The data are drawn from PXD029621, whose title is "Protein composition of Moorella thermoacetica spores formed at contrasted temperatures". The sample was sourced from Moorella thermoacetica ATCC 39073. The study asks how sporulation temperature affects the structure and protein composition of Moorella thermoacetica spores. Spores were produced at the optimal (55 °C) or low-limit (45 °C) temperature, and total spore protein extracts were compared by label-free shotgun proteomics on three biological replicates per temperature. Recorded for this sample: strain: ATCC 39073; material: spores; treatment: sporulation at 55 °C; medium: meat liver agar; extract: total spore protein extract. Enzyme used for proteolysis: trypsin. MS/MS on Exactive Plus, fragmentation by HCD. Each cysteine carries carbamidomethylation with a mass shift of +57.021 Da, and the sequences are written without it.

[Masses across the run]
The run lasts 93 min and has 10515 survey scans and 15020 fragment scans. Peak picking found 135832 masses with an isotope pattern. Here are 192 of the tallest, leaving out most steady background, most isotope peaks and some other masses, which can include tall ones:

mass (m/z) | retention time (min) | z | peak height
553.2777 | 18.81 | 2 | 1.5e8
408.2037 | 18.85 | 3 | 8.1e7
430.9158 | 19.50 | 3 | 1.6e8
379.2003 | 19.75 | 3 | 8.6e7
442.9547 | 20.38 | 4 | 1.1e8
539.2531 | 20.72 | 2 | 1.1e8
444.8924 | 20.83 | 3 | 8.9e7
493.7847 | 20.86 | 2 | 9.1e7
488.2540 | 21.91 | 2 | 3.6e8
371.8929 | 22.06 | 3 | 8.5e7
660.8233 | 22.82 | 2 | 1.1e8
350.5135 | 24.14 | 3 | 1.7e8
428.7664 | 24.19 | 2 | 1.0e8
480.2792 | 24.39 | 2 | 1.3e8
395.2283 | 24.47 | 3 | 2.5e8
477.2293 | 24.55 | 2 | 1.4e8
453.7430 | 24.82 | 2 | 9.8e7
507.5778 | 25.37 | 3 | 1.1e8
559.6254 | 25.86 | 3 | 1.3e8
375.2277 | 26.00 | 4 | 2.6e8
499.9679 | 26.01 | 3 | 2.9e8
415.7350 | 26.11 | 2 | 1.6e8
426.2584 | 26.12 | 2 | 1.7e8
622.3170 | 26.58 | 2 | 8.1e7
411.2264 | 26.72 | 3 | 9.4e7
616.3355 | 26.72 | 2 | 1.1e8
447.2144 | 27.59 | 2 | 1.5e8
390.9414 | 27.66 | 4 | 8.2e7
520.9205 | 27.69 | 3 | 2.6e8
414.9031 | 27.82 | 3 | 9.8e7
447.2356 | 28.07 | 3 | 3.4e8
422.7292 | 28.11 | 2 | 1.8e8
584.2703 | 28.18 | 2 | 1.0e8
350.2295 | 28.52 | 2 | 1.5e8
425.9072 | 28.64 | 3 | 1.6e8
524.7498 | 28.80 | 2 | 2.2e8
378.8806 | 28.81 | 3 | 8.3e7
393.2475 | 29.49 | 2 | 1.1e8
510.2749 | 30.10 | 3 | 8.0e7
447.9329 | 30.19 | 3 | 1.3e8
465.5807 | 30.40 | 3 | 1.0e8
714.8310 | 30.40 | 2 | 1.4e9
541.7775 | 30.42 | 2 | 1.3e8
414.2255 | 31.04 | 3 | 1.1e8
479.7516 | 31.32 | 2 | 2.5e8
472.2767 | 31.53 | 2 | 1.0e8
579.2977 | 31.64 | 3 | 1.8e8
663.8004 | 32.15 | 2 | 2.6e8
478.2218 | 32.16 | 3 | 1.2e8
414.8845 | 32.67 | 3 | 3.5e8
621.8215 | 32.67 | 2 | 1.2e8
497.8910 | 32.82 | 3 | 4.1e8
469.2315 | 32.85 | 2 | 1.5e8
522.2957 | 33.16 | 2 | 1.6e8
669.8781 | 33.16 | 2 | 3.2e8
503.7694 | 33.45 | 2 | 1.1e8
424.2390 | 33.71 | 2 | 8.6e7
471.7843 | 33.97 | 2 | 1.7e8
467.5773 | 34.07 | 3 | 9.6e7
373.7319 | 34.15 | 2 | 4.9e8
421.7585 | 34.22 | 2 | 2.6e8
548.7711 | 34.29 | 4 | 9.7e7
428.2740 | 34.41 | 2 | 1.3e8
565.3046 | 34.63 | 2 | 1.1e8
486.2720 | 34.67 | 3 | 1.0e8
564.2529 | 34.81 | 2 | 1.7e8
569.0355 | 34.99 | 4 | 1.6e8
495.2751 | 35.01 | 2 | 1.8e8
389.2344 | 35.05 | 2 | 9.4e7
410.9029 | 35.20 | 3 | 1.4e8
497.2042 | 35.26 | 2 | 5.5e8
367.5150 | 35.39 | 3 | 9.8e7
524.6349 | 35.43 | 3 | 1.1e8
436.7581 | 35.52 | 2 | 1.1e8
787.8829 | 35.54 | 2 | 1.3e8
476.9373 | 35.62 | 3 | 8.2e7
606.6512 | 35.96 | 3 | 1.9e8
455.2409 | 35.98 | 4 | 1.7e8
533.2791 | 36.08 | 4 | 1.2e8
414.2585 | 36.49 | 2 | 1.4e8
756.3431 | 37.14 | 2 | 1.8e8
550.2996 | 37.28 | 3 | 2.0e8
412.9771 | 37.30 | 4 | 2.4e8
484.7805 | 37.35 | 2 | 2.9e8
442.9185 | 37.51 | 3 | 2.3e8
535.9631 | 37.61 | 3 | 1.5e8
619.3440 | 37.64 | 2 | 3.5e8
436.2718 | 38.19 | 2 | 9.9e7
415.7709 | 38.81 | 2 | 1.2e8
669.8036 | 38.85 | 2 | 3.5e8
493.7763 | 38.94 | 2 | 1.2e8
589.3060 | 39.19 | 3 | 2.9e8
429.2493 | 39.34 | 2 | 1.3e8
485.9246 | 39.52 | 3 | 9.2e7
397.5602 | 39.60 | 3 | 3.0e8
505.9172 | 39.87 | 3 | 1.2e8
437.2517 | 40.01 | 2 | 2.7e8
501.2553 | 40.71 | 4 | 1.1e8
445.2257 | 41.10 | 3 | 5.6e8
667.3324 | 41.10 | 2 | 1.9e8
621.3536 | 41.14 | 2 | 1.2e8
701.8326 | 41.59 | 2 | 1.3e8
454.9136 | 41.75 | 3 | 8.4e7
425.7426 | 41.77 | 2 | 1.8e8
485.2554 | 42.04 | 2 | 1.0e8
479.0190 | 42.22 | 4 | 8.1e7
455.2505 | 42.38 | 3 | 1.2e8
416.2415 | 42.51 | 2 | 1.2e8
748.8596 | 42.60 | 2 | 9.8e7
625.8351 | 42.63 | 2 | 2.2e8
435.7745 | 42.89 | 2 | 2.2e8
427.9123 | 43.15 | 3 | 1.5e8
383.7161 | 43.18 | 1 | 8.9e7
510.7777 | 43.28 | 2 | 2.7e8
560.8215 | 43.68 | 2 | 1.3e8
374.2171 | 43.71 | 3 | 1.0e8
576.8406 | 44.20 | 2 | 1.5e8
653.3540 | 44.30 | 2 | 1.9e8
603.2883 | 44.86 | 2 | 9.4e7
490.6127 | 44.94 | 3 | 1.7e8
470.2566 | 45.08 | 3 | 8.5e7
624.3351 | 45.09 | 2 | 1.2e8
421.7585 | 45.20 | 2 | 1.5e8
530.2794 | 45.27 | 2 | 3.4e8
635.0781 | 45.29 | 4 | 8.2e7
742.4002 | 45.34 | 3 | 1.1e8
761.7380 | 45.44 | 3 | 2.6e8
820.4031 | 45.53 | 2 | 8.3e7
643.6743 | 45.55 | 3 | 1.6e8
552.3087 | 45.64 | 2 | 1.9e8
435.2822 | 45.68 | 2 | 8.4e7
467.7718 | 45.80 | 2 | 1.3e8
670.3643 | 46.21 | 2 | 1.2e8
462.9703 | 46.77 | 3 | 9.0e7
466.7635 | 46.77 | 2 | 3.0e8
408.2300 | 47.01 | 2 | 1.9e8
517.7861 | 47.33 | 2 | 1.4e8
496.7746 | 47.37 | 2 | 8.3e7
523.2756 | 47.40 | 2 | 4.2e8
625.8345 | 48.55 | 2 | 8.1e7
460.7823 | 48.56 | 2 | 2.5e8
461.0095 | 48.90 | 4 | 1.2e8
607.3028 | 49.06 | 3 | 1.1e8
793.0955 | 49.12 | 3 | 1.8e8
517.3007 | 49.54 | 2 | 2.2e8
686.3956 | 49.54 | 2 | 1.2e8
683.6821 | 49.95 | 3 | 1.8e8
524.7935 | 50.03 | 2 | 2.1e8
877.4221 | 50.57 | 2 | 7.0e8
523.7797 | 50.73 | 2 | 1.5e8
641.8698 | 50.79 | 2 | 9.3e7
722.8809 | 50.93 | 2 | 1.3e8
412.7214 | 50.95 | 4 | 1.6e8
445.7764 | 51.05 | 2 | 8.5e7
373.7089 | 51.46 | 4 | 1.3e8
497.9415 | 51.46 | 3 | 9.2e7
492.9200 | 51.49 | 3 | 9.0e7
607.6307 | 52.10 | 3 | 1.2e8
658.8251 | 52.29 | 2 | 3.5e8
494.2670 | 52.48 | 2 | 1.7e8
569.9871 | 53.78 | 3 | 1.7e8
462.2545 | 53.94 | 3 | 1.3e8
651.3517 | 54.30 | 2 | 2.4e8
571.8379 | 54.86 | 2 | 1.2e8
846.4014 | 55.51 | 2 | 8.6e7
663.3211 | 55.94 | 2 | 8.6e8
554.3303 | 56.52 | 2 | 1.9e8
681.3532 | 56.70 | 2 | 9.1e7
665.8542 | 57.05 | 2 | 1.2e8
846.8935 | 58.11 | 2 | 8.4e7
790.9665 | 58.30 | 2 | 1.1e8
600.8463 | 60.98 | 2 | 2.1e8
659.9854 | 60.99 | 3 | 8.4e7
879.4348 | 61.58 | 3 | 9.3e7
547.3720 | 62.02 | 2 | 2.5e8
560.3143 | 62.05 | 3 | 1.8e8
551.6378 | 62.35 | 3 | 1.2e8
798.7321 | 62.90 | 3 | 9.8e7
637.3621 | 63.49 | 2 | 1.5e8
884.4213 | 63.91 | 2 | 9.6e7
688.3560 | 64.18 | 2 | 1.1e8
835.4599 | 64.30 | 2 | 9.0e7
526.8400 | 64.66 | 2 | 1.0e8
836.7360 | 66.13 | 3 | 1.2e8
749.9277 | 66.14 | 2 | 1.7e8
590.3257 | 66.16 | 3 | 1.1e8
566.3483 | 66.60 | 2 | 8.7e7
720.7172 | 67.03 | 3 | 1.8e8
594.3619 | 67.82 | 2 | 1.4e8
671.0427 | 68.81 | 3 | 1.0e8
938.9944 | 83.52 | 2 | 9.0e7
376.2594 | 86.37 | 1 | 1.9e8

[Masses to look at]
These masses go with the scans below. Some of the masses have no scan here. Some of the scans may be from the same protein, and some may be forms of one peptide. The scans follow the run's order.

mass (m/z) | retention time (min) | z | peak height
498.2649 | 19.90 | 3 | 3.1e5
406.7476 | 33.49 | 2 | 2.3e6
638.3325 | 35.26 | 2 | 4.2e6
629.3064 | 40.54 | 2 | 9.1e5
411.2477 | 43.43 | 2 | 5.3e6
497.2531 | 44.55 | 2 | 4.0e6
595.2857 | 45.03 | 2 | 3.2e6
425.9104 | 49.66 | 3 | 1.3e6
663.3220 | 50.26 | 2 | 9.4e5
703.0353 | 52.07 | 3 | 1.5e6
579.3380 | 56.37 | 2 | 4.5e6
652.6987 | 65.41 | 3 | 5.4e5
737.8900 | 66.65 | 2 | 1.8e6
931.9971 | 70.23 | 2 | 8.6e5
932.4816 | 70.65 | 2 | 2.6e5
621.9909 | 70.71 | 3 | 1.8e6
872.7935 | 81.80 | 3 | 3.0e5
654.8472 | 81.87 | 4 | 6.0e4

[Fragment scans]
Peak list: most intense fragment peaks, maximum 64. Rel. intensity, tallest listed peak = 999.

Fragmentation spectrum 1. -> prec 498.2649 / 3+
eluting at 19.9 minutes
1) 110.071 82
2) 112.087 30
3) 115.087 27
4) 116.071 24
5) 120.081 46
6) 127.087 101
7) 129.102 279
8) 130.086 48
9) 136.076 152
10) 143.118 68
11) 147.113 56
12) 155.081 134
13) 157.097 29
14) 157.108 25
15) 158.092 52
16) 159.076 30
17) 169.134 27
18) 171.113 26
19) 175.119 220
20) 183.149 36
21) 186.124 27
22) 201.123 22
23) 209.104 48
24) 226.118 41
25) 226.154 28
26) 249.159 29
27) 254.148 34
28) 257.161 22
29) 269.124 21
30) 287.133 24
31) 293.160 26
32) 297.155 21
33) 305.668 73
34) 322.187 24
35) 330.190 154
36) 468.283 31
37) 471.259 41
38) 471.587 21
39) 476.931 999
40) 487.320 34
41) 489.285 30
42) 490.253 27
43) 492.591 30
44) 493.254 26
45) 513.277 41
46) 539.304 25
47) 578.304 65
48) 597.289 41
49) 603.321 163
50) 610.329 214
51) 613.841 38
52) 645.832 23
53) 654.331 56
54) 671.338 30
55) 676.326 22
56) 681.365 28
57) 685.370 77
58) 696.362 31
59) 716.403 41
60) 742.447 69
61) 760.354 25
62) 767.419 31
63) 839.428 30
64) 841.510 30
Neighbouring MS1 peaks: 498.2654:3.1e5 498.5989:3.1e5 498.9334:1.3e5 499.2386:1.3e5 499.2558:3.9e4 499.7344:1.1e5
Interpretation: RRPGM(+15.99)YIGNTGVR
Confidence: probable
Could also be: none
Labelled peaks: [(112.087, "R-NH3 immonium"), (136.076, "Y immonium"), (157.108, "b2²⁺"), (158.092, "y1-NH3"), (175.119, "y1"), (257.161, "y2-NH3"), (293.160, "y6-H2O²⁺"), (476.931, "precursor-CH4SO³⁺"), (492.591, "precursor-NH3³⁺"), (597.289, "b5-NH3"), (603.321, "y6"), (716.403, "y7"), (760.354, "b6-NH3")]

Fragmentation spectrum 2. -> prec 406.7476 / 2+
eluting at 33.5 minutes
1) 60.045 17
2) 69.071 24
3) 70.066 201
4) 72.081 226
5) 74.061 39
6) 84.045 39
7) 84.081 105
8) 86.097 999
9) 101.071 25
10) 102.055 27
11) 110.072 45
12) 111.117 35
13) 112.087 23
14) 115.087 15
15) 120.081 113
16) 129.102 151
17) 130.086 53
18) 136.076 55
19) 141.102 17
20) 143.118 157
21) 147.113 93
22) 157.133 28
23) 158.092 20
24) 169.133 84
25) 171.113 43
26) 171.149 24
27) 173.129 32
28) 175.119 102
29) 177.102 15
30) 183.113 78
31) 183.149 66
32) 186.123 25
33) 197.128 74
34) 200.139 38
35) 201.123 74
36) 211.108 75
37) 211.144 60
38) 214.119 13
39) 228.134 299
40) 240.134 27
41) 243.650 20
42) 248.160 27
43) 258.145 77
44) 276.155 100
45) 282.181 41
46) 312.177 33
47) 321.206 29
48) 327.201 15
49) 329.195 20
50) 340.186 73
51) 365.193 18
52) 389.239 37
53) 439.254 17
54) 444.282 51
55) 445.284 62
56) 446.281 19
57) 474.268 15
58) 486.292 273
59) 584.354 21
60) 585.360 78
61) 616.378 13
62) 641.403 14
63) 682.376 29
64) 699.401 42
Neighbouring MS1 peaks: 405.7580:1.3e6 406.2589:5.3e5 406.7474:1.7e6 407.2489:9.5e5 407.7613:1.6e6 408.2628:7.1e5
Interpretation: LNVPIEK
Confidence: secure
Could also be: none
Labelled peaks: [(70.066, "P immonium"), (72.081, "V immonium"), (84.045, "E-H2O immonium"), (84.081, "K-NH3 immonium"), (86.097, "L/I immonium"), (102.055, "E immonium"), (129.102, "y1-H2O"), (130.086, "y1-NH3"), (147.113, "y1"), (169.133, "internal VP-CO"), (183.149, "internal PI-CO"), (186.123, "internal NV-CO"), (197.128, "internal VP"), (200.139, "a2"), (211.108, "b2-NH3"), (211.144, "internal PI"), (214.119, "internal NV"), (228.134, "b2"), (243.650, "y4²⁺"), (258.145, "y2-H2O"), (276.155, "y2"), (327.201, "b3"), (340.186, "internal PIE"), (389.239, "y3"), (439.254, "internal VPIE"), (486.292, "y4"), (585.360, "y5"), (682.376, "y6-NH3"), (699.401, "y6")]

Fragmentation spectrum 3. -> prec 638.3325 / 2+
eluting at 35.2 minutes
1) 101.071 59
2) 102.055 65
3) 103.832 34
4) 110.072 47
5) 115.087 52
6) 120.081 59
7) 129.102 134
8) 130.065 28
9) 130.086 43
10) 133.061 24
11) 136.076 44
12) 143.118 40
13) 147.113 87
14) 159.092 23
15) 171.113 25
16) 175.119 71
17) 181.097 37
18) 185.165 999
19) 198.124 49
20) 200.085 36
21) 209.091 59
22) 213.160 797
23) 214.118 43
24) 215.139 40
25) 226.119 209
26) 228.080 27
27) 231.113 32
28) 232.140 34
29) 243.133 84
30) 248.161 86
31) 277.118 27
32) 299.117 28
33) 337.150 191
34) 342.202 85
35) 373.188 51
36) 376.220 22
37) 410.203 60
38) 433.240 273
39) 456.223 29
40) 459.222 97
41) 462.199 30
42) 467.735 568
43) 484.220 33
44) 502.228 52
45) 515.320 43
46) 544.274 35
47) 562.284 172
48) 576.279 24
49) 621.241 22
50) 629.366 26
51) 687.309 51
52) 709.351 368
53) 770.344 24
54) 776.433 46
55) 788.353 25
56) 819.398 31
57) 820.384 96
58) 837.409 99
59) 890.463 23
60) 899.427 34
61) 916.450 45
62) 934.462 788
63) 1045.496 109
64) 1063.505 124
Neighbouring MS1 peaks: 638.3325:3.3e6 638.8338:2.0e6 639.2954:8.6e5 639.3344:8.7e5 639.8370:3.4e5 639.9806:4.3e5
Interpretation: VLEPQFEGQTK
Confidence: secure
Could also be: none
Labelled peaks: [(101.071, "Q immonium"), (102.055, "E immonium"), (120.081, "F immonium"), (129.102, "y1-H2O"), (130.086, "y1-NH3"), (147.113, "y1"), (185.165, "a2"), (198.124, "internal PQ-CO"), (213.160, "b2"), (215.139, "internal LE-CO"), (226.119, "internal PQ"), (243.133, "internal LE"), (248.161, "y2"), (277.118, "internal FE"), (342.202, "b3"), (373.188, "internal PQF"), (376.220, "y3"), (410.203, "y7-H2O²⁺"), (433.240, "y4"), (459.222, "y8-NH3²⁺"), (462.199, "internal QFEG"), (467.735, "y8²⁺"), (502.228, "internal EPQF"), (544.274, "y5-H2O"), (562.284, "y5"), (687.309, "internal PQFEGQ"), (709.351, "y6"), (819.398, "y7-H2O"), (820.384, "y7-NH3"), (837.409, "y7"), (916.450, "y8-H2O"), (934.462, "y8"), (1045.496, "y9-H2O"), (1063.505, "y9")]

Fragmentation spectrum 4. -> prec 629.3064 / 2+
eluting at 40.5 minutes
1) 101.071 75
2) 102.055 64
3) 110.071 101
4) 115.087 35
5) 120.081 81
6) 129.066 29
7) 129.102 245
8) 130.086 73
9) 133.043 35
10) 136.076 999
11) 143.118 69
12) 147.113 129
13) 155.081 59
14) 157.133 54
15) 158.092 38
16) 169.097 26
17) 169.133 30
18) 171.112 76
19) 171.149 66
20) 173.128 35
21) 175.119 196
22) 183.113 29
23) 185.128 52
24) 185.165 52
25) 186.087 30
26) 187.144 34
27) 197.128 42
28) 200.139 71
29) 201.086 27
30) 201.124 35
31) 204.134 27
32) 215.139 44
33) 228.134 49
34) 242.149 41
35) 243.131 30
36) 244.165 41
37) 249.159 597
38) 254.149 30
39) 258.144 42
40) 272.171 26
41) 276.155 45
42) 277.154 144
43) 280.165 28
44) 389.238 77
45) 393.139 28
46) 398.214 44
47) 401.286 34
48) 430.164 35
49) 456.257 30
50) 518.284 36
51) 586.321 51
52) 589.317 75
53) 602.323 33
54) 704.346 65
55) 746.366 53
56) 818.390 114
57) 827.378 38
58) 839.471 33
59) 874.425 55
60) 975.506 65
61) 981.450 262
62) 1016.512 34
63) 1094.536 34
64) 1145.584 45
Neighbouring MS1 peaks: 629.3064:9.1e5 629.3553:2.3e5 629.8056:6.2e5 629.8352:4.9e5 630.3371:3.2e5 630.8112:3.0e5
Interpretation: YLYNDAELEK
Confidence: secure
Could also be: none
Labelled peaks: [(102.055, "E immonium"), (129.102, "y1-H2O"), (130.086, "y1-NH3"), (136.076, "Y immonium"), (147.113, "y1"), (201.086, "internal AE"), (215.139, "internal EL-CO"), (243.131, "internal EL"), (249.159, "a2"), (258.144, "y2-H2O"), (276.155, "y2"), (277.154, "b2"), (389.238, "y3"), (393.139, "internal YND"), (518.284, "y4"), (589.317, "y5"), (704.346, "y6"), (818.390, "y7"), (981.450, "y8"), (1094.536, "y9")]

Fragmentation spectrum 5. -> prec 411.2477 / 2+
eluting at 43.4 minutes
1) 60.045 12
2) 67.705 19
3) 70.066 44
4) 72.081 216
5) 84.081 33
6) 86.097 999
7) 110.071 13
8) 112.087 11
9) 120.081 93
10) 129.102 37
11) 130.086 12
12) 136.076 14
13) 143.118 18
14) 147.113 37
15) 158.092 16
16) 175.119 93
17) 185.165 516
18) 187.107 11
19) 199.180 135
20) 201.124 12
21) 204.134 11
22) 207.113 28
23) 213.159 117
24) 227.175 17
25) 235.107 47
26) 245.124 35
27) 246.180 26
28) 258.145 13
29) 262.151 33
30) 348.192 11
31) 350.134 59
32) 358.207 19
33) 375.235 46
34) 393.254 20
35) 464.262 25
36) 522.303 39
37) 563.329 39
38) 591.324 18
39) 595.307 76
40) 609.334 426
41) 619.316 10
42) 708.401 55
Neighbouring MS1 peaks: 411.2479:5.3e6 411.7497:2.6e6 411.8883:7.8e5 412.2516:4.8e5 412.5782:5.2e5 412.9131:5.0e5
Interpretation: LVSFISR
Confidence: secure
Could also be: none
Labelled peaks: [(60.045, "S immonium"), (72.081, "V immonium"), (86.097, "L/I immonium"), (112.087, "R-NH3 immonium"), (120.081, "F immonium"), (158.092, "y1-NH3"), (175.119, "y1"), (185.165, "a2"), (187.107, "internal VS"), (201.124, "internal IS"), (207.113, "internal SF-CO"), (213.159, "b2"), (235.107, "internal SF"), (245.124, "y2-NH3"), (262.151, "y2"), (348.192, "internal SFI"), (358.207, "y3-NH3"), (375.235, "y3"), (522.303, "y4"), (591.324, "y5-H2O"), (609.334, "y5"), (708.401, "y6")]

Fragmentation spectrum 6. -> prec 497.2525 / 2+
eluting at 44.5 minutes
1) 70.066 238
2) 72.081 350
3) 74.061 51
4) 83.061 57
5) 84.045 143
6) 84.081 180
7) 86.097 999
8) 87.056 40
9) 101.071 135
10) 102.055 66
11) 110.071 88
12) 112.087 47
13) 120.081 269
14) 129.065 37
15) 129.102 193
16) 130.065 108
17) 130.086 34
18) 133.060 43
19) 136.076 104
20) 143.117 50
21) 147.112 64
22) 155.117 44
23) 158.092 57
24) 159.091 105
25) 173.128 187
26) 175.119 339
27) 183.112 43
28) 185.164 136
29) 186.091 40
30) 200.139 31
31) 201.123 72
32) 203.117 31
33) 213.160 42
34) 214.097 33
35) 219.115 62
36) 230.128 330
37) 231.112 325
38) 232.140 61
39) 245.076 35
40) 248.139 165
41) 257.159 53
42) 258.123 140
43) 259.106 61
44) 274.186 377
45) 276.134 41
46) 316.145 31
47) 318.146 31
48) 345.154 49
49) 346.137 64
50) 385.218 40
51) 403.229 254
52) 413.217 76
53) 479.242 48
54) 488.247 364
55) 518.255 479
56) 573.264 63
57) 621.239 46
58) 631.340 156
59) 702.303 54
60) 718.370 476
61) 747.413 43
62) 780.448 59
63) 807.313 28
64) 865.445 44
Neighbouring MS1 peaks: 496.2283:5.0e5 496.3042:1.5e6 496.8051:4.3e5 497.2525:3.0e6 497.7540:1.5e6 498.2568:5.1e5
Interpretation: QFSLDEVR
Confidence: secure
Could also be: none
Labelled peaks: [(72.081, "V immonium"), (84.045, "E-H2O immonium"), (86.097, "L/I immonium"), (101.071, "a1"), (102.055, "E immonium"), (112.087, "R-NH3 immonium"), (120.081, "F immonium"), (158.092, "y1-NH3"), (173.128, "internal SL-CO"), (175.119, "y1"), (183.112, "internal SL-H2O"), (201.123, "internal SL"), (245.076, "internal DE"), (248.139, "a2"), (257.159, "y2-NH3"), (258.123, "b2-H2O"), (259.106, "b2-NH3"), (274.186, "y2"), (276.134, "b2"), (345.154, "b3-H2O"), (346.137, "b3-NH3"), (385.218, "y3-H2O"), (403.229, "y3"), (488.247, "precursor-H2O²⁺"), (518.255, "y4"), (573.264, "b5-H2O"), (631.340, "y5"), (702.303, "b6-H2O"), (718.370, "y6"), (865.445, "y7")]

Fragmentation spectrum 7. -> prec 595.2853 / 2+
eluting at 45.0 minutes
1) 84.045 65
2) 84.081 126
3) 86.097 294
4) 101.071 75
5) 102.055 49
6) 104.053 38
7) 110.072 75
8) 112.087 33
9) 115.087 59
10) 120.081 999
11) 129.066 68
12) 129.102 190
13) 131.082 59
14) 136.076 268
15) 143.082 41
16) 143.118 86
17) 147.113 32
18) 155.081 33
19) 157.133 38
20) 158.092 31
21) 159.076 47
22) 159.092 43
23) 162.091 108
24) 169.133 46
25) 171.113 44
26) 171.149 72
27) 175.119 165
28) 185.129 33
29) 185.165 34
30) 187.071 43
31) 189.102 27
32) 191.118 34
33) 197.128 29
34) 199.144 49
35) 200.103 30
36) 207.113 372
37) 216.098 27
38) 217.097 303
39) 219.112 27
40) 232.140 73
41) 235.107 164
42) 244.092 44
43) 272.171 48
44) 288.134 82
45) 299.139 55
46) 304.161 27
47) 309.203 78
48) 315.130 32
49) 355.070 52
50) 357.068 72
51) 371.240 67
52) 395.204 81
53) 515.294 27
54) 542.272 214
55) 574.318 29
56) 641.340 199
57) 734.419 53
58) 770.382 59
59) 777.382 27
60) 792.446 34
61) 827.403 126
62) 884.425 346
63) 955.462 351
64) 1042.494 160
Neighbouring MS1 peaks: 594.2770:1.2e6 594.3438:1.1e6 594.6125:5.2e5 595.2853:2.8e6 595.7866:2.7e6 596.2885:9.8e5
Interpretation: FSAGGEVFYGR
Confidence: secure
Could also be: none
Labelled peaks: [(84.045, "E-H2O immonium"), (101.071, "internal AG-CO"), (102.055, "E immonium"), (112.087, "R-NH3 immonium"), (120.081, "F immonium"), (129.066, "internal AG"), (131.082, "internal SA-CO"), (136.076, "Y immonium"), (158.092, "y1-NH3"), (159.076, "internal SA"), (175.119, "y1"), (187.071, "internal GE"), (207.113, "a2"), (216.098, "internal SAG"), (217.097, "b2-H2O"), (232.140, "y2"), (235.107, "b2"), (244.092, "internal GGE"), (288.134, "b3-H2O"), (315.130, "internal AGGE"), (395.204, "y3"), (542.272, "y4"), (641.340, "y5"), (770.382, "y6"), (827.403, "y7"), (884.425, "y8"), (955.462, "y9"), (1042.494, "y10")]

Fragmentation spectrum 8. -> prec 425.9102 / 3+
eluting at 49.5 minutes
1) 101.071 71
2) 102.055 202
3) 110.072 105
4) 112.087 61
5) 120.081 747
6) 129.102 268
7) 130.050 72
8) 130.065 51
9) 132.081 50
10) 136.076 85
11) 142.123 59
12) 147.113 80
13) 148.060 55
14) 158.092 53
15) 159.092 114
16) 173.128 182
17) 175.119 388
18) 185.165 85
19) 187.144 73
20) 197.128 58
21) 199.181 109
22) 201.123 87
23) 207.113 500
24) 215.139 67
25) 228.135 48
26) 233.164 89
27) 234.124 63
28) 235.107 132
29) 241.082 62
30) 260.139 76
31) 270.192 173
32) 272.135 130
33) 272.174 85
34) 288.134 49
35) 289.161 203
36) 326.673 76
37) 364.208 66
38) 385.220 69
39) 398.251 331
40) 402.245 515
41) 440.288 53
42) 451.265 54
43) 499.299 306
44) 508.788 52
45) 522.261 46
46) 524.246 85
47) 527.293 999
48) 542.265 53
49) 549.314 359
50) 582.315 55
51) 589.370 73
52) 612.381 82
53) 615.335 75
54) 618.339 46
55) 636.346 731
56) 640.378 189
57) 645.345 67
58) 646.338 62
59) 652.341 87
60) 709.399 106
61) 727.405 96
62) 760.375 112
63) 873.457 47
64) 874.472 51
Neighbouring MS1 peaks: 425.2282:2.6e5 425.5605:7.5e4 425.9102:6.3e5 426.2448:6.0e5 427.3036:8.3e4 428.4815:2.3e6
Interpretation: RLQELSFLNR
Confidence: secure
Could also be: none
Labelled peaks: [(101.071, "Q immonium"), (102.055, "E immonium"), (112.087, "R-NH3 immonium"), (120.081, "F immonium"), (158.092, "y1-NH3"), (173.128, "internal LS-CO"), (175.119, "y1"), (201.123, "internal LS"), (207.113, "internal SF-CO"), (228.135, "internal LN"), (235.107, "internal SF"), (270.192, "b2"), (272.135, "y2-NH3"), (289.161, "y2"), (364.208, "b6²⁺"), (385.220, "y3-NH3"), (398.251, "b3"), (402.245, "y3"), (499.299, "a4"), (527.293, "b4"), (549.314, "y4"), (612.381, "a5"), (618.339, "y5-H2O"), (636.346, "y5"), (640.378, "b5"), (709.399, "b6-H2O"), (727.405, "b6"), (874.472, "b7")]

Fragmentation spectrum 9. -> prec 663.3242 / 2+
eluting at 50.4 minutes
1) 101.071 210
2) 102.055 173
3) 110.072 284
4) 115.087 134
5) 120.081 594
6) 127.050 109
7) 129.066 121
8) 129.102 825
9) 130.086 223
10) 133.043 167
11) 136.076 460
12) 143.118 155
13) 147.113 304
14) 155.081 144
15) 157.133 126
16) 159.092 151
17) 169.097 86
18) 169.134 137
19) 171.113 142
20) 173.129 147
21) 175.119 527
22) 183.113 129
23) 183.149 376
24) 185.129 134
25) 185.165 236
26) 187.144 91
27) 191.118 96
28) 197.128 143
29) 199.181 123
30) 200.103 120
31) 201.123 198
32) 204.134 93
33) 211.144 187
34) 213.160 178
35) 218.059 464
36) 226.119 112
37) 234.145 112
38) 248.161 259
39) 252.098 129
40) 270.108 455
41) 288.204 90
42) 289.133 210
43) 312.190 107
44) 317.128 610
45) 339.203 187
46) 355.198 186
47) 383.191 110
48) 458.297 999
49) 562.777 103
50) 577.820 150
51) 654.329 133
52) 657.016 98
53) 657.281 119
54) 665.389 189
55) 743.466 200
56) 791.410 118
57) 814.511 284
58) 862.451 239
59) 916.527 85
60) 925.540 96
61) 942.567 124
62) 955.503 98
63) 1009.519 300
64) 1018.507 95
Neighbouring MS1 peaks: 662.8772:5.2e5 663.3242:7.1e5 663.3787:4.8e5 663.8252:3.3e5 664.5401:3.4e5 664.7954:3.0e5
Interpretation: CGVFAESDLISK
Confidence: secure
Could also be: none
Labelled peaks: [(102.055, "E immonium"), (120.081, "F immonium"), (129.102, "y1-H2O"), (130.086, "y1-NH3"), (133.043, "a1"), (147.113, "y1"), (218.059, "b2"), (234.145, "y2"), (289.133, "a3"), (317.128, "b3"), (791.410, "y7"), (862.451, "y8"), (1009.519, "y9")]
Looks chimeric with: DGPLQAATIPITK/2 at m/z 662.88, with y2 248.161, b3 270.108, b4 383.191, y4 458.297, y7 743.466, y9 942.567

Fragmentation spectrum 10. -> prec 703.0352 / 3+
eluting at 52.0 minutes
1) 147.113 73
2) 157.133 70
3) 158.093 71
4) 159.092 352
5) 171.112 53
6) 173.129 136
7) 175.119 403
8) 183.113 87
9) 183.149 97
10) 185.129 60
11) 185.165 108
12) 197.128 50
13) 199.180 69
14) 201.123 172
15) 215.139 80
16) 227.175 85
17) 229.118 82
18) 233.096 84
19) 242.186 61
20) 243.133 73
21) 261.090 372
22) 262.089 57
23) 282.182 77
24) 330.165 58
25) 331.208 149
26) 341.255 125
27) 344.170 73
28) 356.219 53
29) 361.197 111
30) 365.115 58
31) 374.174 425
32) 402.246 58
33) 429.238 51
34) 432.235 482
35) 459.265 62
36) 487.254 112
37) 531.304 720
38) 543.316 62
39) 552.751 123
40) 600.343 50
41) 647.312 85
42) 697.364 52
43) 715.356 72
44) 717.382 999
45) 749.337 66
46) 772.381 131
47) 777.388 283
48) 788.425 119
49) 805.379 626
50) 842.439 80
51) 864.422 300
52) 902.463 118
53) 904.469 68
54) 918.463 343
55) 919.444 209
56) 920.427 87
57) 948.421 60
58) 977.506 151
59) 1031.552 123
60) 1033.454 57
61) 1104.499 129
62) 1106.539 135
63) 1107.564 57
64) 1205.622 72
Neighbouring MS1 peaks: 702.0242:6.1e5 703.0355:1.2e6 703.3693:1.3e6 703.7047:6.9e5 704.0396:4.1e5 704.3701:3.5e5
Interpretation: no confident match
A peptide near this m/z would explain some peaks: MELLITGGSGDVGR/2 at m/z 702.86, with y1 175.119, b2 261.090, y3 331.208, b3 374.174, b5 600.343, y7 647.312, y9 805.379, b9 902.463, y10 918.463, y11 1031.552

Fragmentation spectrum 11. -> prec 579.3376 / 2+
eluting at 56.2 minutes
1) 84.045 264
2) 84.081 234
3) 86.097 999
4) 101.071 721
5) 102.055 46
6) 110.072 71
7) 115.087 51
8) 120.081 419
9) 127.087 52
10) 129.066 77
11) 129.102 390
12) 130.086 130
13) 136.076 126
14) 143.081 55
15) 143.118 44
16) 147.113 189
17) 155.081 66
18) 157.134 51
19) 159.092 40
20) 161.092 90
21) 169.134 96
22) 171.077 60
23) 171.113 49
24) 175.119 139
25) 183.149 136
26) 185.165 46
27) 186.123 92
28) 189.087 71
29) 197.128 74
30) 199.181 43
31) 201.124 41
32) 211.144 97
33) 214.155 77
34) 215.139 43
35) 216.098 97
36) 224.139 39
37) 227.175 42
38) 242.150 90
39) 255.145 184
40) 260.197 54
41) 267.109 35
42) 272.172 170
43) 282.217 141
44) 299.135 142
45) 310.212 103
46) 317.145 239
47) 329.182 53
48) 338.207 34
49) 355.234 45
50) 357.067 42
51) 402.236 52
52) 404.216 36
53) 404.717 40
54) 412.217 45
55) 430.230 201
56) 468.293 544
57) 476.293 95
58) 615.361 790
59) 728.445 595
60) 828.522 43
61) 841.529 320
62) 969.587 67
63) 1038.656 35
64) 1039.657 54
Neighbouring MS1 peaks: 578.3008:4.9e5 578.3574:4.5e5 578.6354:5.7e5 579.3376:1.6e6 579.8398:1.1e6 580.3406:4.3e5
Interpretation: TSQLIFPVPR
Confidence: secure
Could also be: none
Labelled peaks: [(84.045, "Q-NH3 immonium"), (86.097, "L/I immonium"), (101.071, "Q immonium"), (120.081, "F immonium"), (161.092, "a2"), (169.134, "internal PV-CO"), (171.077, "b2-H2O"), (175.119, "y1"), (189.087, "b2"), (197.128, "internal PV"), (199.181, "internal LI-CO"), (214.155, "internal QL-CO"), (216.098, "internal SQ"), (227.175, "internal LI"), (242.150, "internal QL"), (255.145, "y2-NH3"), (272.172, "y2"), (299.135, "b3-H2O"), (317.145, "b3"), (329.182, "internal SQL"), (355.234, "internal QLI"), (402.236, "a4"), (412.217, "b4-H2O"), (430.230, "b4"), (468.293, "y4"), (615.361, "y5"), (728.445, "y6"), (841.529, "y7"), (969.587, "y8")]

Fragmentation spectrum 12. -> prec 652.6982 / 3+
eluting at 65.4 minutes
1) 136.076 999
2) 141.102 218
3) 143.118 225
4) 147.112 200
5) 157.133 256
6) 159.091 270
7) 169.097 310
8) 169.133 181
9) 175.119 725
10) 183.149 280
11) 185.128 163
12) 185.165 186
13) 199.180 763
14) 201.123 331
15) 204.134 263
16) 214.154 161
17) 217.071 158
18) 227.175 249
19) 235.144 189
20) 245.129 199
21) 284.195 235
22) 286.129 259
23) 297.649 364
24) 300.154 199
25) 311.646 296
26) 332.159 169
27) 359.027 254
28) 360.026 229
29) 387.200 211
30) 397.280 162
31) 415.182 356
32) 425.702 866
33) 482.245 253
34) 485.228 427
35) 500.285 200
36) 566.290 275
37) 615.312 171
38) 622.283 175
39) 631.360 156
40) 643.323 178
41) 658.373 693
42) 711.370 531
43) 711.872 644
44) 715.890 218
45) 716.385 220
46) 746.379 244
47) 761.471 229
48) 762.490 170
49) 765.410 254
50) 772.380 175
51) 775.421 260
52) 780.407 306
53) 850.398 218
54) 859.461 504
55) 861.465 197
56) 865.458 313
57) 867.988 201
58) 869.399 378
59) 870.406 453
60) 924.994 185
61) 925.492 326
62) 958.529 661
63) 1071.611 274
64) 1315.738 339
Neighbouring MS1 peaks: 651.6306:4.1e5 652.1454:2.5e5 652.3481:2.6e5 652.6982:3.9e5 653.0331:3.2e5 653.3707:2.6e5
Interpretation: LLGLEDMDKILVLDRGR
Confidence: probable
Could also be: none
Labelled peaks: [(175.119, "y1"), (199.180, "a2"), (227.175, "b2"), (284.195, "b3"), (300.154, "internal GLE"), (397.280, "b4"), (415.182, "internal GLED"), (658.373, "y11²⁺"), (715.890, "y12²⁺"), (716.385, "y12²⁺ M+1"), (772.380, "b7"), (780.407, "y13²⁺"), (865.458, "y15²⁺"), (869.399, "b8-H2O"), (1315.738, "y11")]

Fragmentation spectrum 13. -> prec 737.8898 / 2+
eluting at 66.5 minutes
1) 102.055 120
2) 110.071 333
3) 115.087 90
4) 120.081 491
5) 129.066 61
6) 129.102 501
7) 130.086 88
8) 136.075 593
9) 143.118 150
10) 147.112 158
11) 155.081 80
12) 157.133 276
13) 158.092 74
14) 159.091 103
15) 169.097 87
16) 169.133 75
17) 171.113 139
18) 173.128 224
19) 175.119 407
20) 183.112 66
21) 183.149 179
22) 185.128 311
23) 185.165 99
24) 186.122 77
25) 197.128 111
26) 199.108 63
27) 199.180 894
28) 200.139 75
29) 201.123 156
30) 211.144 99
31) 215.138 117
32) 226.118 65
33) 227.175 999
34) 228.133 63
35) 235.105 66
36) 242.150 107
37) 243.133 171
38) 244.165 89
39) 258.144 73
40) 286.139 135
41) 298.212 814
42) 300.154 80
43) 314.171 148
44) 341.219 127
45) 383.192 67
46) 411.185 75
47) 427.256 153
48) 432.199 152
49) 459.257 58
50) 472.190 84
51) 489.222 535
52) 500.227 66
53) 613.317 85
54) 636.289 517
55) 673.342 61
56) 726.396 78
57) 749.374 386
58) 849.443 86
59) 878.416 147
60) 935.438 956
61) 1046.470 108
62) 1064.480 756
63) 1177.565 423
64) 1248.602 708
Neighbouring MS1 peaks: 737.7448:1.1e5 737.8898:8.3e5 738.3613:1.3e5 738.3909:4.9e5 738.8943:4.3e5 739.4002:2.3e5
Interpretation: ILALEGEIFGPCR
Confidence: secure
Could also be: none
Labelled peaks: [(102.055, "E immonium"), (120.081, "F immonium"), (155.081, "internal GP"), (157.133, "internal LA-CO"), (158.092, "y1-NH3"), (175.119, "y1"), (185.128, "internal LA"), (199.180, "a2"), (215.138, "internal LE-CO"), (227.175, "b2"), (243.133, "internal LE"), (298.212, "b3"), (300.154, "internal LEG"), (314.171, "internal ALE"), (427.256, "internal LALE"), (432.199, "y3"), (489.222, "y4"), (636.289, "y5"), (726.396, "b7"), (749.374, "y6"), (878.416, "y7"), (935.438, "y8"), (1046.470, "y9-H2O"), (1064.480, "y9"), (1177.565, "y10"), (1248.602, "y11")]

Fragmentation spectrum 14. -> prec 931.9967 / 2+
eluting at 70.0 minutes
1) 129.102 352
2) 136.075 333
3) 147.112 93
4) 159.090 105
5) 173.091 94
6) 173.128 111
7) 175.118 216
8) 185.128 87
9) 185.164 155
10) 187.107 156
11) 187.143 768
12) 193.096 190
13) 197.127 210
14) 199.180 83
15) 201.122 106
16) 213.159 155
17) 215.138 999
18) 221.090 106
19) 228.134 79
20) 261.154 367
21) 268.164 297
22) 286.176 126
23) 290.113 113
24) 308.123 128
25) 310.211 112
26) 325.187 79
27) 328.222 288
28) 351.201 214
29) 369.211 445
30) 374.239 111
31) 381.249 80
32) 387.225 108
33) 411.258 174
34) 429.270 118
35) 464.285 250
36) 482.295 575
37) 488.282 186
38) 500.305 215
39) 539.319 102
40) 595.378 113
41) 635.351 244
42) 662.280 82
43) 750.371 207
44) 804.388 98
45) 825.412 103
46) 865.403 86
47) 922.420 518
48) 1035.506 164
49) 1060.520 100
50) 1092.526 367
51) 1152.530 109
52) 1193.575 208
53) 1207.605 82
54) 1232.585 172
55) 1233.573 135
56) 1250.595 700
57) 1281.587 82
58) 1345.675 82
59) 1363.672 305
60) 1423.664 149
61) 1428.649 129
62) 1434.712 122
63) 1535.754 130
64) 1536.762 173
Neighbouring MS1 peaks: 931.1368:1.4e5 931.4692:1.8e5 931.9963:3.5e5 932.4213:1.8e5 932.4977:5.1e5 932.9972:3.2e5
Interpretation: TIITALGTGIGDDFNINK
Confidence: secure
Could also be: none
Labelled peaks: [(129.102, "y1-H2O"), (147.112, "y1"), (173.091, "internal TA"), (185.128, "internal AL"), (187.143, "a2"), (197.127, "b2-H2O"), (215.138, "b2"), (228.134, "internal NI"), (261.154, "y2"), (268.164, "internal ITA-H2O"), (286.176, "internal ITA"), (310.211, "b3-H2O"), (328.222, "b3"), (374.239, "y3"), (411.258, "b4-H2O"), (429.270, "b4"), (482.295, "b5-H2O"), (488.282, "y4"), (500.305, "b5"), (595.378, "b6-H2O"), (635.351, "y5"), (750.371, "y6"), (865.403, "y7"), (922.420, "y8"), (1035.506, "y9"), (1092.526, "y10"), (1193.575, "y11"), (1232.585, "y12-H2O"), (1233.573, "y12-NH3"), (1250.595, "y12"), (1345.675, "y13-H2O"), (1363.672, "y13"), (1434.712, "y14"), (1535.754, "y15"), (1536.762, "y15 M+1")]

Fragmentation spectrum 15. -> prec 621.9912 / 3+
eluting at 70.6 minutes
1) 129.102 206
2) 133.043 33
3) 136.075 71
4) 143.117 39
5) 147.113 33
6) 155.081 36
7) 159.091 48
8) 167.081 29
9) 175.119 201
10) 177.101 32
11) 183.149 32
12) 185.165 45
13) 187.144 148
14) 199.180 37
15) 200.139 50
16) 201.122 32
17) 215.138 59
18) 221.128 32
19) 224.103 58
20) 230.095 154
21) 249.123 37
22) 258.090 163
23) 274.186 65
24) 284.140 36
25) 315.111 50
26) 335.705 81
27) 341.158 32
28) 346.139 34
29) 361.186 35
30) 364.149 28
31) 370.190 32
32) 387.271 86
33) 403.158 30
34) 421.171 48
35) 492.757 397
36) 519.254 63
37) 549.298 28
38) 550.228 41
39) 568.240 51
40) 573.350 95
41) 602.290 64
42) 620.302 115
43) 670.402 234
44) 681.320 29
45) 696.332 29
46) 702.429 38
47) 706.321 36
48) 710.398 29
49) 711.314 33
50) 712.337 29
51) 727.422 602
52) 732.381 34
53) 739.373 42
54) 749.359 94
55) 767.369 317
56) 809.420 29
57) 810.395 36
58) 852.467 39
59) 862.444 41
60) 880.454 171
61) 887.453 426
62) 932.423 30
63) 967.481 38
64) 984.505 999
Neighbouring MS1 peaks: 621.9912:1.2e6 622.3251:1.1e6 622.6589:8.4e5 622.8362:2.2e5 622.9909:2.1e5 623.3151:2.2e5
Interpretation: AKGFDTFLPCGPWIVR
Confidence: secure
Could also be: none
Labelled peaks: [(133.043, "C(cam) immonium"), (155.081, "internal GP"), (159.091, "W immonium"), (175.119, "y1"), (200.139, "b2"), (221.128, "internal TF-CO"), (230.095, "internal PC-CO"), (249.123, "internal TF"), (258.090, "internal PC"), (274.186, "y2"), (284.140, "internal PW"), (315.111, "internal PCG"), (335.705, "y5²⁺"), (341.158, "internal GPW"), (346.139, "internal FDT-H2O"), (364.149, "internal FDT"), (387.271, "y3"), (421.171, "internal GFDT"), (492.757, "y8²⁺"), (519.254, "b5"), (549.298, "y9²⁺"), (573.350, "y4"), (602.290, "b6-H2O"), (620.302, "b6"), (670.402, "y5"), (710.398, "y6-NH3"), (727.422, "y6"), (739.373, "a7"), (749.359, "b7-H2O"), (767.369, "b7"), (862.444, "b8-H2O"), (880.454, "b8"), (887.453, "y7"), (967.481, "y8-NH3"), (984.505, "y8")]

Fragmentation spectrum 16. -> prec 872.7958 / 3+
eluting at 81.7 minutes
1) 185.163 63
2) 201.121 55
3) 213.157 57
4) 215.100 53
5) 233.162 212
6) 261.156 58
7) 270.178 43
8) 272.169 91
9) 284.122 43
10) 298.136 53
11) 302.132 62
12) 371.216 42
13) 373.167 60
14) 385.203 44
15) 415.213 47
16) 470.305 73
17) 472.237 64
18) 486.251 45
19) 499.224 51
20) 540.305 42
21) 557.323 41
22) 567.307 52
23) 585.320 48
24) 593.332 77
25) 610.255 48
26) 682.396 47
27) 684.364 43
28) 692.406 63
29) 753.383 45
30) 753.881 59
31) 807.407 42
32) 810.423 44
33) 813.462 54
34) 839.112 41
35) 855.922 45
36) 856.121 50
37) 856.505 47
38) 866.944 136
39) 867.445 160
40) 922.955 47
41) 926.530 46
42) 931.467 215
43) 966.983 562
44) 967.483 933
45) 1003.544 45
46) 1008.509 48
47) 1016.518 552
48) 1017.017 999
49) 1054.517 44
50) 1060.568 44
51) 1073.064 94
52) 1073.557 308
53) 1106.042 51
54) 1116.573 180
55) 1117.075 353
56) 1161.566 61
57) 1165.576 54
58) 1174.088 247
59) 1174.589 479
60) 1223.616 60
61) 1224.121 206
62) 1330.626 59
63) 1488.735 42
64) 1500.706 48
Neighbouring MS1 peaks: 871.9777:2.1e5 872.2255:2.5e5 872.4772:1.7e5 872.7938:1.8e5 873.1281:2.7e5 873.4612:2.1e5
Interpretation: GIVDSLVAENLSAYLEENPTIGRR
Confidence: probable
Could also be: none
Labelled peaks: [(270.178, "b3"), (284.122, "internal VDS-H2O"), (302.132, "internal VDS"), (385.203, "b4"), (415.213, "internal IVDS"), (472.237, "b5"), (557.323, "a6"), (567.307, "b6-H2O"), (585.320, "b6"), (682.396, "y6-NH3"), (753.383, "y13²⁺"), (753.881, "y13²⁺ M+1"), (813.462, "y7"), (866.944, "y15²⁺"), (867.445, "y15²⁺ M+1"), (922.955, "y16-NH3²⁺"), (931.467, "y16²⁺"), (966.983, "y17²⁺"), (967.483, "y17²⁺ M+1"), (1016.518, "y18²⁺"), (1017.017, "y18²⁺ M+1"), (1054.517, "y9-NH3"), (1073.064, "y19²⁺"), (1116.573, "y20²⁺"), (1117.075, "y20²⁺ M+1"), (1165.576, "y21-NH3²⁺"), (1174.088, "y21²⁺"), (1174.589, "y21²⁺ M+1"), (1223.616, "y22²⁺"), (1488.735, "y13-NH3")]

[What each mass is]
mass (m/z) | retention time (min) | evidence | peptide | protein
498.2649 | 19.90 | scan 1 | RRPGM(+15.99)YIGNTGVR | gyrB
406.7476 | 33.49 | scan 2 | LNVPIEK | CoA enzyme activase (Q2RHP5)
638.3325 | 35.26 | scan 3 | VLEPQFEGQTK | gyrB
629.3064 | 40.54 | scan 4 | YLYNDAELEK | gyrB
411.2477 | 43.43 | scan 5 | LVSFISR | 5-carboxymethyl-2-hydroxymuconate delta-isomerase (Q2RID8)
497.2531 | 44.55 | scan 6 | QFSLDEVR | 5-carboxymethyl-2-hydroxymuconate delta-isomerase (Q2RID8)
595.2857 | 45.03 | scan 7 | FSAGGEVFYGR | 5-carboxymethyl-2-hydroxymuconate delta-isomerase (Q2RID8)
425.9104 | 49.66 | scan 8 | RLQELSFLNR | gyrB
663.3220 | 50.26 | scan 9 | CGVFAESDLISK | CoA enzyme activase (Q2RHP5)
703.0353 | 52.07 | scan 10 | no label | -
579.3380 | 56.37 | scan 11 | TSQLIFPVPR | 5-carboxymethyl-2-hydroxymuconate delta-isomerase (Q2RID8)
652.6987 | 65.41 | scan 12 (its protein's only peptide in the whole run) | LLGLEDMDKILVLDRGR | Putative multidrug export ATP-binding/permease protein (A0A1J5JHT4) (rests on one peptide)
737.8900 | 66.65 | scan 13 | ILALEGEIFGPCR | 5-carboxymethyl-2-hydroxymuconate delta-isomerase (Q2RID8)
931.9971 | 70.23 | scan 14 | TIITALGTGIGDDFNINK | gyrB
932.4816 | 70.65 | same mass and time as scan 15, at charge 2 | AKGFDTFLPCGPWIVR | 5-carboxymethyl-2-hydroxymuconate delta-isomerase (Q2RID8)
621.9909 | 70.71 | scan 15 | AKGFDTFLPCGPWIVR | 5-carboxymethyl-2-hydroxymuconate delta-isomerase (Q2RID8)
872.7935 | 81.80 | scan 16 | GIVDSLVAENLSAYLEENPTIGRR | gyrB
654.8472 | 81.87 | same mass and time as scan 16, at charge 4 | GIVDSLVAENLSAYLEENPTIGRR | gyrB

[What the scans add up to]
- Scans 1, 3, 4, 8, 14 and 16: 6 peptides of DNA gyrase subunit B (gyrB, Q2RMJ2). These scans cover residues 24-36, 191-200, 328-338, 348-371, 470-487 and 545-554 of its 634 residues.
- Scans 2 and 9: 2 peptides of CoA enzyme activase (Moth_1743, Q2RHP5). These scans cover residues 142-148 and 166-177 of its 339 residues.
- Scans 5, 6, 7, 11, 13 and 15: 6 peptides of 5-carboxymethyl-2-hydroxymuconate delta-isomerase (Moth_1492, Q2RID8). These scans cover residues 10-20, 26-38, 43-50, 158-173 and 196-212 of its 258 residues.